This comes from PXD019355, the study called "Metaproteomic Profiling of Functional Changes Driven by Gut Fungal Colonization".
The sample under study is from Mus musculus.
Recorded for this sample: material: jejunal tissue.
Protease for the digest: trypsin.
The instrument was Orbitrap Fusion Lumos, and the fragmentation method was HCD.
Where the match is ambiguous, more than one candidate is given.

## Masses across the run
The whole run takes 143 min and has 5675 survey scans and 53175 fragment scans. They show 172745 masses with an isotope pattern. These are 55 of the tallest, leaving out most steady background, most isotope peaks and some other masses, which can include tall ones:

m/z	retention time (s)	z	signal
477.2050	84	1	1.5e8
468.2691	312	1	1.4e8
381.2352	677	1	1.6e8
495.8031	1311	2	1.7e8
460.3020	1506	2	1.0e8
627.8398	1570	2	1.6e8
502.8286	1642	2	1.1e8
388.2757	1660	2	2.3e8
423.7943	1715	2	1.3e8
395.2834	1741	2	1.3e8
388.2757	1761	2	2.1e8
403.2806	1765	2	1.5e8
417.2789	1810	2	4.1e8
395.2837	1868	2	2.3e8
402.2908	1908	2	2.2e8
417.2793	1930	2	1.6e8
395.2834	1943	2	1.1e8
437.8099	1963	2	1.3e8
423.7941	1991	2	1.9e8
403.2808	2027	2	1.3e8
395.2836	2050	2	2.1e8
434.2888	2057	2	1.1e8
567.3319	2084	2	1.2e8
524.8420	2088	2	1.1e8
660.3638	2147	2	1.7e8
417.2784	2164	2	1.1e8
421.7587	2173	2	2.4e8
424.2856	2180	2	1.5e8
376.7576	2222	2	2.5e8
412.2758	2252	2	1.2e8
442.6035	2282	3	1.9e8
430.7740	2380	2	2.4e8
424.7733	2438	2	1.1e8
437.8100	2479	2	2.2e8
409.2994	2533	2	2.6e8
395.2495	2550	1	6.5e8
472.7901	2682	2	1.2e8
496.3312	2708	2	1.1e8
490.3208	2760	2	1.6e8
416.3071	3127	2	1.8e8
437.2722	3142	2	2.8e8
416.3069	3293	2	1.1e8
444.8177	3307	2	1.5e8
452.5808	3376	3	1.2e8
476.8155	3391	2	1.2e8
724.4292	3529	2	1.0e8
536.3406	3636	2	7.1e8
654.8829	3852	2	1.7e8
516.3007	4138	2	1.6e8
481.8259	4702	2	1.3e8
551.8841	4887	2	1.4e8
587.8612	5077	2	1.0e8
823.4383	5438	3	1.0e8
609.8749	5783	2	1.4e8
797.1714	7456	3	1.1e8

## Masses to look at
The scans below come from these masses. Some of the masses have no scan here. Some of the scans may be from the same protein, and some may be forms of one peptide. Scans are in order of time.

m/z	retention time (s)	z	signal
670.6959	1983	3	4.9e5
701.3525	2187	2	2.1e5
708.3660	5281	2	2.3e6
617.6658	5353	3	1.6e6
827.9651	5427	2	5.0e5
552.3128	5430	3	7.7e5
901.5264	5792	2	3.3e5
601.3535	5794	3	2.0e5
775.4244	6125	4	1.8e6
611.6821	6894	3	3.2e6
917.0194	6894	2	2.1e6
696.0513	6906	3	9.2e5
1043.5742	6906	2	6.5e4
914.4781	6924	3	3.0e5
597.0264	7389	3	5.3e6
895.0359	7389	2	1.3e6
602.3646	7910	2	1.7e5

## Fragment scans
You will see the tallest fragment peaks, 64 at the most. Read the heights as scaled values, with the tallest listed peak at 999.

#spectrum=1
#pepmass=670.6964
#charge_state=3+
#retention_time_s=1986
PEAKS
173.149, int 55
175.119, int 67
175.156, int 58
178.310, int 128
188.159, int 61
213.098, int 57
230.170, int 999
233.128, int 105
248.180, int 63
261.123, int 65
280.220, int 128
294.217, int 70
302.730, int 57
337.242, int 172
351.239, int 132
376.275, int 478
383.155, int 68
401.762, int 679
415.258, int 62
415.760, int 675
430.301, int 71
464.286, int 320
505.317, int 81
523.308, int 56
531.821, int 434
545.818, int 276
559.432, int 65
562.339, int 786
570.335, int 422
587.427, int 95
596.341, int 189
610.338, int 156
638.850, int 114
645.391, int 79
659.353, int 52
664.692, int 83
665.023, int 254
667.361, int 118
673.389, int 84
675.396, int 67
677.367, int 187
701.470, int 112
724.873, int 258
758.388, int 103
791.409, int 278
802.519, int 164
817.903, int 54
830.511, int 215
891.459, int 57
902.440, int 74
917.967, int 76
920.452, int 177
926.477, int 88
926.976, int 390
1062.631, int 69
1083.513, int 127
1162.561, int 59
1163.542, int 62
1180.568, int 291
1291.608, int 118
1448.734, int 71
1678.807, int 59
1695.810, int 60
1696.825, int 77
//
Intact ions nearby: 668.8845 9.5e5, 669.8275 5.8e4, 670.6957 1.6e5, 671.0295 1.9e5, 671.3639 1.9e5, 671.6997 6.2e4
Sequence: (+229.16)-K(+229.16)NEPYENDGEK(+229.16) (99%)
Assigned peaks: y1 = 376.275; y2 = 505.317; y3 = 562.339; y4 = 677.367; y5 = 791.409; y6 = 920.452; y7 = 1083.513; y8 = 1180.568; b1 = 587.427; b1(2+) = 294.217; b2 = 701.470; b2(2+) = 351.239; b3 = 830.511; b3(2+) = 415.760; b4(2+) = 464.286; b5(2+) = 545.818; b6(2+) = 610.338; b7(2+) = 667.361; b8 = 1448.734; b8(2+) = 724.873; b10(2+) = 817.903; y4-H2O = 659.353; y6-H2O = 902.440; y8-H2O = 1162.561; y8-NH3 = 1163.542; y9-H2O = 1291.608; a1 = 559.432; a3 = 802.519; precursor-H2O(3+) = 664.692; precursor-NH3(3+) = 665.023; PY-CO internal = 233.128; PY internal = 261.123; tag ion = 230.170

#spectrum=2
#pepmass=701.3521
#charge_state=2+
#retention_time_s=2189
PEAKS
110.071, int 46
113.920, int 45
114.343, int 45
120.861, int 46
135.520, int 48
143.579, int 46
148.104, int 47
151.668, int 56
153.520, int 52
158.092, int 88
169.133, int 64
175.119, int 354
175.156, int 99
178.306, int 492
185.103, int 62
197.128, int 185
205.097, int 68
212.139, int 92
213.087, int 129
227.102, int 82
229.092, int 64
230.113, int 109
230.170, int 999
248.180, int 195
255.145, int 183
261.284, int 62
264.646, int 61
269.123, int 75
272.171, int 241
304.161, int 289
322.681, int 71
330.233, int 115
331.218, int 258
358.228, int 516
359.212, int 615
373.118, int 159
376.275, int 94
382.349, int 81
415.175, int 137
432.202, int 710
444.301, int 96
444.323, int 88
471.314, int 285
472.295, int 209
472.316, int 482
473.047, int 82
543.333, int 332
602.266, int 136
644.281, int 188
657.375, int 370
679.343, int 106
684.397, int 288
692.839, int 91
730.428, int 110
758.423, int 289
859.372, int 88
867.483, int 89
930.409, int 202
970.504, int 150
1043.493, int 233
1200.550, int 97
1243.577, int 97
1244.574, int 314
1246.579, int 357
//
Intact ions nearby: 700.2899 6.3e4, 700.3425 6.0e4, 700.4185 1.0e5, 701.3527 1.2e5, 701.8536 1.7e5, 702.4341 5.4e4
Sequence: (+229.16)-ELANTPDC(+57.02)PR (99%)
Assigned peaks: y1 = 175.119; y2 = 272.171; y3 = 432.202; y5 = 644.281; y7 = 859.372; y8 = 930.409; y9 = 1043.493; b1 = 359.212; b2 = 472.295; b3 = 543.333; b4 = 657.375; b5 = 758.423; b7 = 970.504; y1-NH3 = 158.092; y2-NH3 = 255.145; y3-NH3 = 415.175; a1 = 331.218; a2 = 444.301; a5 = 730.428; precursor-NH3(2+) = 692.839; PD internal = 213.087; PDC(+57.02) internal = 373.118; tag ion = 230.170

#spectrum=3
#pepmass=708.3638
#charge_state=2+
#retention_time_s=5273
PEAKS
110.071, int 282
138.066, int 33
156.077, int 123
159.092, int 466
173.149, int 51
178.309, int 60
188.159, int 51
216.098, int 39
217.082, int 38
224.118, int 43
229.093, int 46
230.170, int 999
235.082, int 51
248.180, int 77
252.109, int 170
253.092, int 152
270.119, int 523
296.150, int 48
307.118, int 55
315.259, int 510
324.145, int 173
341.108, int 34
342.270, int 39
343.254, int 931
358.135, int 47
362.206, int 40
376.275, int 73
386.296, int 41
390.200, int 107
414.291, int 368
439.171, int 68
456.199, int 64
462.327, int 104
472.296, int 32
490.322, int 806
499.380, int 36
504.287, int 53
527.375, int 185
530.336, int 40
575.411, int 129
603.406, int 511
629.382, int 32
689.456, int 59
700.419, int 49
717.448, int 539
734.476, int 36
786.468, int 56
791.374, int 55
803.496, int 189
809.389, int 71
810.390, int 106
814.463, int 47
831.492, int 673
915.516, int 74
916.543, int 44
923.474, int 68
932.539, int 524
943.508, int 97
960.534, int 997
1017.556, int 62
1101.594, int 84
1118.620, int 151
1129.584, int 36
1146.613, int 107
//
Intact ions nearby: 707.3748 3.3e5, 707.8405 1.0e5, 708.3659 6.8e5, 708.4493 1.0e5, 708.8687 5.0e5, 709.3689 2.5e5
Sequence: (+229.16)-IFINNEWHN (99%)
Assigned peaks: y2 = 270.119; y3 = 456.199; b1 = 343.254; b2 = 490.322; b3 = 603.406; b4 = 717.448; b5 = 831.492; b6 = 960.534; b7 = 1146.613; y2-H2O = 252.109; y2-NH3 = 253.092; y3-NH3 = 439.171; b4-NH3 = 700.419; b5-NH3 = 814.463; b6-NH3 = 943.508; b7-NH3 = 1129.584; a1 = 315.259; a2 = 462.327; a3 = 575.411; a4 = 689.456; a5 = 803.496; a6 = 932.539; a7 = 1118.620; NN internal = 229.093; WH-CO internal = 296.150; WH internal = 324.145; NNE internal = 358.135; imm. H = 110.071; imm. W = 159.092; tag ion = 230.170

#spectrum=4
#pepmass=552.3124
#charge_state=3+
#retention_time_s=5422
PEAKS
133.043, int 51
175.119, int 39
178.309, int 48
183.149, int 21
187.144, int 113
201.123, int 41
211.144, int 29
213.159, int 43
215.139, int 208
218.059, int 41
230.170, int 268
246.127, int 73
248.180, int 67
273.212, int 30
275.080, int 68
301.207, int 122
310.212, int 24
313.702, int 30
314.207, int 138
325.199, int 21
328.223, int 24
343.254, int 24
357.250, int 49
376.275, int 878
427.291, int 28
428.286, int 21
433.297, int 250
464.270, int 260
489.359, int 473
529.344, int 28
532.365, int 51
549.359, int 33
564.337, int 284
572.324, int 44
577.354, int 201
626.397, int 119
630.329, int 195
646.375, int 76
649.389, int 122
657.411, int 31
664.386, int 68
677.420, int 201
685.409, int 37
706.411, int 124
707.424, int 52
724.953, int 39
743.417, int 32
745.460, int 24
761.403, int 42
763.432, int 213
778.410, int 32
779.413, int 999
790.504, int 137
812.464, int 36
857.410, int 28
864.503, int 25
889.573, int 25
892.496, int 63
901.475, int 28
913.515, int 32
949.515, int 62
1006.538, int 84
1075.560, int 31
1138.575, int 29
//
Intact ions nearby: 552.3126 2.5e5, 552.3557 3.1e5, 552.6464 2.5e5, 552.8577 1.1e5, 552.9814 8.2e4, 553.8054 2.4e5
Sequence: (+229.16)-AYLSDLGGC(+57.02)IK(+229.16) (99%)
Assigned peaks: y1 = 376.275; y2 = 489.359; y3 = 649.389; y3(2+) = 325.199; y4 = 706.411; y5 = 763.432; b1 = 301.207; b2 = 464.270; b3 = 577.354; b4 = 664.386; b5 = 779.413; b6 = 892.496; b7 = 949.515; b8 = 1006.538; b4-H2O = 646.375; b5-H2O = 761.403; a1 = 273.212; a3 = 549.359; a6 = 864.503; LS internal = 201.123; GC(+57.02) internal = 218.059; GGC(+57.02) internal = 275.080; imm. C(cam) = 133.043; tag ion = 230.170

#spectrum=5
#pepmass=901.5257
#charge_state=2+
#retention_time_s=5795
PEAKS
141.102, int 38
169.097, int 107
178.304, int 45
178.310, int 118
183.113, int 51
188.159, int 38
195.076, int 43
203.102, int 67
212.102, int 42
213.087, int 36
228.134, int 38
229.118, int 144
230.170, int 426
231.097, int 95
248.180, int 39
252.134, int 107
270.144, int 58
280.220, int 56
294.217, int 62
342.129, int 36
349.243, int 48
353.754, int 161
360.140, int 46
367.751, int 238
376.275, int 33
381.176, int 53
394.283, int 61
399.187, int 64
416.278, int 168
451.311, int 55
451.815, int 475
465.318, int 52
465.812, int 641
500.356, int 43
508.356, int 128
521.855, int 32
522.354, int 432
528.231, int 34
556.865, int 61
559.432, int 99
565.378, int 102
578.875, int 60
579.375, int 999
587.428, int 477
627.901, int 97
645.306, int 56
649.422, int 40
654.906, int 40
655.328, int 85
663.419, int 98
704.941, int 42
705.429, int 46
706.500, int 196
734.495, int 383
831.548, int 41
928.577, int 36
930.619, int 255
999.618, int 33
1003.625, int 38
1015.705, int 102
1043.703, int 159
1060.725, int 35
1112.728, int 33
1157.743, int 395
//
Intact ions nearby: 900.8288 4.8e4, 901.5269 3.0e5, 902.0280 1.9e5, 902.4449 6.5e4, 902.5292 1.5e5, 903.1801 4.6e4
Sequence: (+229.16)-K(+229.16)FPVLNPATEEV (99%)
Assigned peaks: y6 = 645.306; b1 = 587.428; b2 = 734.495; b3 = 831.548; b4 = 930.619; b5 = 1043.703; b6 = 1157.743; b6(2+) = 579.375; b7(2+) = 627.901; b8(2+) = 663.419; y2-H2O = 229.118; b8-NH3(2+) = 654.906; b9-H2O(2+) = 704.941; b9-NH3(2+) = 705.429; a1 = 559.432; a2 = 706.500; a5 = 1015.705; PA-CO internal = 141.102; PA internal = 169.097; TE-CO internal = 203.102; NP internal = 212.102; TE-H2O internal = 213.087; LN internal = 228.134; TE internal = 231.097; PAT-H2O internal = 252.134; PAT internal = 270.144; TEE-H2O internal = 342.129; TEE internal = 360.140; PATE internal = 399.187; PATEE internal = 528.231; tag ion = 230.170

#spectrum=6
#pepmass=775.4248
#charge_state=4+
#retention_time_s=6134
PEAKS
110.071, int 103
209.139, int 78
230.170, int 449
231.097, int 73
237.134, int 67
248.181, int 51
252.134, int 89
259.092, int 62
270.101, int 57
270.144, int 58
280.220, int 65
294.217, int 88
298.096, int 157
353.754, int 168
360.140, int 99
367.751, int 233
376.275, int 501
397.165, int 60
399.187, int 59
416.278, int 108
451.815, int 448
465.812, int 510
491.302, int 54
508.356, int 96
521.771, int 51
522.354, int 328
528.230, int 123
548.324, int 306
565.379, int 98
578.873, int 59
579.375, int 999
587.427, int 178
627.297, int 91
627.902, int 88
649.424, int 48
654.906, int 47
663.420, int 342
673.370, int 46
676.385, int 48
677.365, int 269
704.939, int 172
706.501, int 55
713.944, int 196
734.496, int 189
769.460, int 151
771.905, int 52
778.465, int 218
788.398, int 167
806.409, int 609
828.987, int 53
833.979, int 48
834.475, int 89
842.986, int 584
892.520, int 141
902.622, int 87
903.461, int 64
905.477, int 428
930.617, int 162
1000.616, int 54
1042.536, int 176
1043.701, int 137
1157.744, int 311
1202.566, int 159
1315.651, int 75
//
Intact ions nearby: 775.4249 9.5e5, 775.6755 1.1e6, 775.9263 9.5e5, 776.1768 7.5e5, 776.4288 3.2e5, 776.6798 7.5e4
Relative to scan 5, the neutral mass is about 1296.63 Da heavier. The peaks in common include that scan's b1, b2, b4, b5, b6, b6(2+), b7(2+) and b8(2+).
Sequence: (+229.16)-K(+229.16)FPVLNPATEEVIC(+57.02)HVEEGDK(+229.16) (99%)
Assigned peaks: y1 = 376.275; y2 = 491.302; y3 = 548.324; y4 = 677.365; y5 = 806.409; y6 = 905.477; y7 = 1042.536; y7(2+) = 521.771; y8 = 1202.566; y9 = 1315.651; b1 = 587.427; b1(2+) = 294.217; b2 = 734.496; b2(2+) = 367.751; b3(2+) = 416.278; b4 = 930.617; b4(2+) = 465.812; b5 = 1043.701; b5(2+) = 522.354; b6 = 1157.744; b6(2+) = 579.375; b7(2+) = 627.902; b8(2+) = 663.420; b9(2+) = 713.944; b10(2+) = 778.465; b11(2+) = 842.986; b12(2+) = 892.520; y5-H2O = 788.398; b8-NH3(2+) = 654.906; b9-H2O(2+) = 704.939; b10-H2O(2+) = 769.460; b11-H2O(2+) = 833.979; b11-NH3(2+) = 834.475; a2 = 706.501; a4 = 902.622; HV-CO internal = 209.139; TE internal = 231.097; HV internal = 237.134; PAT-H2O internal = 252.134; EE internal = 259.092; C(+57.02)H-CO internal = 270.101; PAT internal = 270.144; C(+57.02)H internal = 298.096; TEE internal = 360.140; C(+57.02)HV internal = 397.165; PATE internal = 399.187; PATEE internal = 528.230; PATEEV internal = 627.297; imm. H = 110.071; tag ion = 230.170

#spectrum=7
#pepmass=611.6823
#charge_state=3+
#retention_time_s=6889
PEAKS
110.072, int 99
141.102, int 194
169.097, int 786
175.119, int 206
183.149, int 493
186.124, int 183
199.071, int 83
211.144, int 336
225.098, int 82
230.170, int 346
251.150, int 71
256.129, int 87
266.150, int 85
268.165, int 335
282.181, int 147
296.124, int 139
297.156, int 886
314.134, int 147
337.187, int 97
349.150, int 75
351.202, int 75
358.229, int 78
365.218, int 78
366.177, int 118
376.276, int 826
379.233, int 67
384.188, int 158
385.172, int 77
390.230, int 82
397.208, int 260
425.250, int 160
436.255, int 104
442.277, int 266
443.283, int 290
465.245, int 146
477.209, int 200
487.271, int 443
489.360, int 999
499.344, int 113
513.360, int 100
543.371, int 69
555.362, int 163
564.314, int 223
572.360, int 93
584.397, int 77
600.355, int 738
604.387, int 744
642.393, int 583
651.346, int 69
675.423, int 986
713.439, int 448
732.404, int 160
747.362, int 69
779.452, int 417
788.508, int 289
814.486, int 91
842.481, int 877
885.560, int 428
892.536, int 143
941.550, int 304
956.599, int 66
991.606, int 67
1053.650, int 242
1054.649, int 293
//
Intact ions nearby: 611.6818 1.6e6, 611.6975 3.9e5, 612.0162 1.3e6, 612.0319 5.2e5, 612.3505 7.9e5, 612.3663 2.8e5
Sequence: (+42.01)-SSPAQPAVPAPLADLK(+229.16) (99%)
Assigned peaks: y1 = 376.276; y2 = 489.360; y3 = 604.387; y4 = 675.423; y5 = 788.508; y6 = 885.560; y6(2+) = 443.283; y7 = 956.599; y8 = 1053.650; b3 = 314.134; b4 = 385.172; b2-H2O = 199.071; b3-H2O = 296.124; SPA internal = 256.129; PAP internal = 266.150; PAV internal = 268.165; APL internal = 282.181; PAQ internal = 297.156; PAVP internal = 365.218; PAPL internal = 379.233; SPAQ internal = 384.188; PLAD internal = 397.208; PAVPA internal = 436.255; PAQPA internal = 465.245; PAQPAV internal = 564.314; tag ion = 230.170; y8 isotope = 1054.649

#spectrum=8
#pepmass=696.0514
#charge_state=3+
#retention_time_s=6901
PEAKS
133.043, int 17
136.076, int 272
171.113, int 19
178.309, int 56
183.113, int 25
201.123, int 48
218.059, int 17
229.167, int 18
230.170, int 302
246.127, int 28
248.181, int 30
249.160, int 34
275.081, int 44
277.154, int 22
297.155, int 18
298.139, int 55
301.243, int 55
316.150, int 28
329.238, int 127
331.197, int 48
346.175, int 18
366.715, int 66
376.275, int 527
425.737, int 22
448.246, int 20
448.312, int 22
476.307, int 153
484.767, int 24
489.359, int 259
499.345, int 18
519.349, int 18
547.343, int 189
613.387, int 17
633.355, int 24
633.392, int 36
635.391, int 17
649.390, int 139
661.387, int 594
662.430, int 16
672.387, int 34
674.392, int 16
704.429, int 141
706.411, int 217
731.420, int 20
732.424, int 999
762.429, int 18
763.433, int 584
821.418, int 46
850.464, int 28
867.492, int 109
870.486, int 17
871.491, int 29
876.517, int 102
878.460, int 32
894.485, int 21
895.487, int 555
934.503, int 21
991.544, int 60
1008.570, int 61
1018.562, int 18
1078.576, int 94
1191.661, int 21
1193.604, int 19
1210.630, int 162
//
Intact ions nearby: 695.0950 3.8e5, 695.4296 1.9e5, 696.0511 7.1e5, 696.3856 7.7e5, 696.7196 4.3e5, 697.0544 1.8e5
Compared with scan 4, the neutral mass is about 431.22 Da heavier. The peaks in common include scan 4's y1, y2, y3, y4 and y5. Shifted by that mass: scan 4's b1 to 732.424 (b5 here), b2 to 895.487 (b6 here), b3 to 1008.570 (b7 here), b5 to 1210.630 (b9 here).
Sequence: (+229.16)-VFANAYLSDLGGC(+57.02)IK(+229.16) (99%)
Assigned peaks: y1 = 376.275; y2 = 489.359; y3 = 649.390; y4 = 706.411; y5 = 763.433; y6 = 876.517; y7 = 991.544; y8 = 1078.576; y9 = 1191.661; b1 = 329.238; b2 = 476.307; b3 = 547.343; b4 = 661.387; b5 = 732.424; b6 = 895.487; b7 = 1008.570; b9 = 1210.630; b6-NH3 = 878.460; b9-NH3 = 1193.604; a1 = 301.243; a2 = 448.312; a3 = 519.349; a4 = 633.392; a5 = 704.429; a6 = 867.492; LG internal = 171.113; LS-H2O internal = 183.113; LS internal = 201.123; GC(+57.02) internal = 218.059; YL-CO internal = 249.160; GGC(+57.02) internal = 275.081; YL internal = 277.154; LSD-H2O internal = 298.139; LSD internal = 316.150; imm. C(cam) = 133.043; imm. Y = 136.076; tag ion = 230.170

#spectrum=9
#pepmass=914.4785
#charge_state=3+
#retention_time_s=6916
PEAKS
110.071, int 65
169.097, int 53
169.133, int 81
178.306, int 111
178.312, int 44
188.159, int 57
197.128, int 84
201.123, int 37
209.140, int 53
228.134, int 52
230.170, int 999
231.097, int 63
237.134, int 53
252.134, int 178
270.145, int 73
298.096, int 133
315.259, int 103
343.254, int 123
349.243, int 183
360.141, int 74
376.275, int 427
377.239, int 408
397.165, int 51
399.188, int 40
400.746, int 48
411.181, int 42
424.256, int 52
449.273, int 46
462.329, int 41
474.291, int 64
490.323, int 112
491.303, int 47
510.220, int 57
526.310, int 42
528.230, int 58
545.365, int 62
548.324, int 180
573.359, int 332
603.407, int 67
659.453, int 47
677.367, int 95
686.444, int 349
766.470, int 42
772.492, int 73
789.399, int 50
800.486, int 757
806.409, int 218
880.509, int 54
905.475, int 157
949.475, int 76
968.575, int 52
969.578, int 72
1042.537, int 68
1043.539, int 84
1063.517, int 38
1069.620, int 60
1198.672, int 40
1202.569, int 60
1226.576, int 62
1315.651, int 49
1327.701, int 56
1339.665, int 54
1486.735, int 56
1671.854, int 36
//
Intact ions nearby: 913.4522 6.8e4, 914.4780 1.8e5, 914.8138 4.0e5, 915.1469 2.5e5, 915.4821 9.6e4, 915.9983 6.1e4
Relative to scan 6, the neutral mass is about 357.26 Da lighter. Recurring here: scan 6's y2, y3, y4, y5, y6, y7, y8 and y9. Moved by the same mass: scan 6's b2 to 377.239 (b1 here), b4 to 573.359 (b3 here), b5 to 686.444 (b4 here), b6 to 800.486 (b5 here).
Sequence: (+229.16)-FPVLNPATEEVIC(+57.02)HVEEGDK(+229.16) (99%)
Assigned peaks: y1 = 376.275; y2 = 491.303; y3 = 548.324; y4 = 677.367; y5 = 806.409; y6 = 905.475; y7 = 1042.537; y8 = 1202.569; y9 = 1315.651; b1 = 377.239; b2 = 474.291; b3 = 573.359; b4 = 686.444; b5 = 800.486; b7 = 968.575; b8 = 1069.620; b9 = 1198.672; b10 = 1327.701; b6-NH3 = 880.509; a1 = 349.243; a3 = 545.365; a5 = 772.492; PA internal = 169.097; PV-CO internal = 169.133; PV internal = 197.128; HV-CO internal = 209.140; LN internal = 228.134; TE internal = 231.097; HV internal = 237.134; PAT-H2O internal = 252.134; PAT internal = 270.145; C(+57.02)H internal = 298.096; TEE internal = 360.141; C(+57.02)HV internal = 397.165; PATE internal = 399.188; IC(+57.02)H internal = 411.181; PVLN internal = 424.256; PATEE internal = 528.230; imm. H = 110.071; tag ion = 230.170; y7 isotope = 1043.539

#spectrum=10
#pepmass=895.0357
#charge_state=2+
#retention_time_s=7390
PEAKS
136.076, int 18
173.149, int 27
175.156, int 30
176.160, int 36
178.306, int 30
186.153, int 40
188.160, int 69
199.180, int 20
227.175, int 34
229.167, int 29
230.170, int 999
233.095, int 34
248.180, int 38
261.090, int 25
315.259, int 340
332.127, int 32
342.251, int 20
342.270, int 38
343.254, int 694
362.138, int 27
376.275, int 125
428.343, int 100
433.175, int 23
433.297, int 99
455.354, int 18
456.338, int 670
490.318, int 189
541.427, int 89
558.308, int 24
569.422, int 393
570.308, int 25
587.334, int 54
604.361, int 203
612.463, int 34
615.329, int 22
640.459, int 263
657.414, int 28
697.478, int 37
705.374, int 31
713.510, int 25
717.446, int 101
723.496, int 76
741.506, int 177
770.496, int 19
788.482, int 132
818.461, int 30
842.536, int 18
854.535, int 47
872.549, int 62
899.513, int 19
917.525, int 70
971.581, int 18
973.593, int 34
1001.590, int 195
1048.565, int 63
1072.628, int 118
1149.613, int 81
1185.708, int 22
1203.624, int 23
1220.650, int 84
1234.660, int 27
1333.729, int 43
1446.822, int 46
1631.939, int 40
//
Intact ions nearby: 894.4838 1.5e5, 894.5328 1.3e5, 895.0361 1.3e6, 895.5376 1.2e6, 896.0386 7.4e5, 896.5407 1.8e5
Sequence: (+229.16)-LLLATMEALNGGK(+229.16) (99%)
Assigned peaks: y1 = 376.275; y2 = 433.297; y3 = 490.318; y4 = 604.361; y5 = 717.446; y6 = 788.482; y7 = 917.525; y8 = 1048.565; y9 = 1149.613; y10 = 1220.650; y11 = 1333.729; y12 = 1446.822; b1 = 343.254; b2 = 456.338; b3 = 569.422; b4 = 640.459; b5 = 741.506; b6 = 872.549; b7 = 1001.590; b8 = 1072.628; b9 = 1185.708; y4-NH3 = 587.334; y7-H2O = 899.513; y10-NH3 = 1203.624; b5-H2O = 723.496; b6-H2O = 854.535; a1 = 315.259; a2 = 428.343; a3 = 541.427; a4 = 612.463; a5 = 713.510; a7 = 973.593; LL-CO internal = 199.180; LL internal = 227.175; TM internal = 233.095; ME internal = 261.090; MEA internal = 332.127; TME internal = 362.138; ATME internal = 433.175; tag ion = 230.170

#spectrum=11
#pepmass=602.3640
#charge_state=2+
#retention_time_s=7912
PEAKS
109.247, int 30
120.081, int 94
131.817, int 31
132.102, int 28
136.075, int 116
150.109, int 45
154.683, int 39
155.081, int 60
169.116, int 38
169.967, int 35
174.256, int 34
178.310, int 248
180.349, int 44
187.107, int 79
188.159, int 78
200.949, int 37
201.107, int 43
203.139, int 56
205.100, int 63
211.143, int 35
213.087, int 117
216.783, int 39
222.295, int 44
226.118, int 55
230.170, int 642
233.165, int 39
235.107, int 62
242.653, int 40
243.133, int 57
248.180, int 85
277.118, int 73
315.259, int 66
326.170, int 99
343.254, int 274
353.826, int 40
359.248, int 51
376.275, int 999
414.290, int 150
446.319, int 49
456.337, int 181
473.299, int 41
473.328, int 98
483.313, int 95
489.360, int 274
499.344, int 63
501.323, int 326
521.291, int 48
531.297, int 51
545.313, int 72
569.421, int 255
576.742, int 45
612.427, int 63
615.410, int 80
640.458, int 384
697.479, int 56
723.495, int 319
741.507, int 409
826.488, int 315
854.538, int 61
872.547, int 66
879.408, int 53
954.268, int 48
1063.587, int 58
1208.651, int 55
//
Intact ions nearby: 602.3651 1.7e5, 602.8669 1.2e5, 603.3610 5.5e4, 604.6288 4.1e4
Compared with scan 10, the neutral mass is about 585.34 Da lighter. Recurring here: that scan's b1, b2, b3, b4, b5 and b6. Moved by the same mass: scan 10's y5 to 132.102 (y1 here), y6 to 203.139 (y2 here).
Sequence: (+229.16)-LLLATMEAL (99%)
Assigned peaks: y1 = 132.102; y2 = 203.139; b1 = 343.254; b2 = 456.337; b3 = 569.421; b4 = 640.458; b5 = 741.507; b6 = 872.547; b5-H2O = 723.495; b6-H2O = 854.538; a1 = 315.259; tag ion = 230.170

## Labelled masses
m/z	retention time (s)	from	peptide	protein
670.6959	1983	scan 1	(+229.16)-K(+229.16)NEPYENDGEK(+229.16)	Pitpnb
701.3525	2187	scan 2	(+229.16)-ELANTPDC(+57.02)PR	Pitpnb
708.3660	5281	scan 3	(+229.16)-IFINNEWHN	Aldh1a1
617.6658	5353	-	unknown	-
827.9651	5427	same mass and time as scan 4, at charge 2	(+229.16)-AYLSDLGGC(+57.02)IK(+229.16)	Aldh1a1
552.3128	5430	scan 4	(+229.16)-AYLSDLGGC(+57.02)IK(+229.16)	Aldh1a1
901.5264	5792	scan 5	(+229.16)-K(+229.16)FPVLNPATEEV	Aldh1a1 (or a close relative)
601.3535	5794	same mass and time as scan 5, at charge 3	(+229.16)-K(+229.16)FPVLNPATEEV	Aldh1a1 (or a close relative)
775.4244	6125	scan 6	(+229.16)-K(+229.16)FPVLNPATEEVIC(+57.02)HVEEGDK(+229.16)	Aldh1a1 (or a close relative)
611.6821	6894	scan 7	(+42.01)-SSPAQPAVPAPLADLK(+229.16)	Aldh1a1
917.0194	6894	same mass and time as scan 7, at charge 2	(+42.01)-SSPAQPAVPAPLADLK(+229.16)	Aldh1a1
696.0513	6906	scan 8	(+229.16)-VFANAYLSDLGGC(+57.02)IK(+229.16)	Aldh1a1
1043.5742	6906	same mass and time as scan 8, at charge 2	(+229.16)-VFANAYLSDLGGC(+57.02)IK(+229.16)	Aldh1a1
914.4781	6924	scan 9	(+229.16)-FPVLNPATEEVIC(+57.02)HVEEGDK(+229.16)	Aldh1a1 (or a close relative)
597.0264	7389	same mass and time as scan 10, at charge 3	(+229.16)-LLLATMEALNGGK(+229.16)	Aldh1a1
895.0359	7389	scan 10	(+229.16)-LLLATMEALNGGK(+229.16)	Aldh1a1
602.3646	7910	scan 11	(+229.16)-LLLATMEAL	Aldh1a1

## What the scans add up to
- Scans 1 and 2: 2 peptides of Phosphatidylinositol transfer protein beta isoform (Pitpnb, P53811). These scans cover residues 44-54 and 180-189 of its 271 residues.
- Scans 3, 4, 5, 6, 7, 8, 9, 10 and 11: 9 peptides of Aldehyde dehydrogenase 1A1 (Aldh1a1, P24549). These scans cover residues 2-17, 23-31, 37-57 and 101-128 of its 501 residues. 3 of the peptides could also come from a close relative.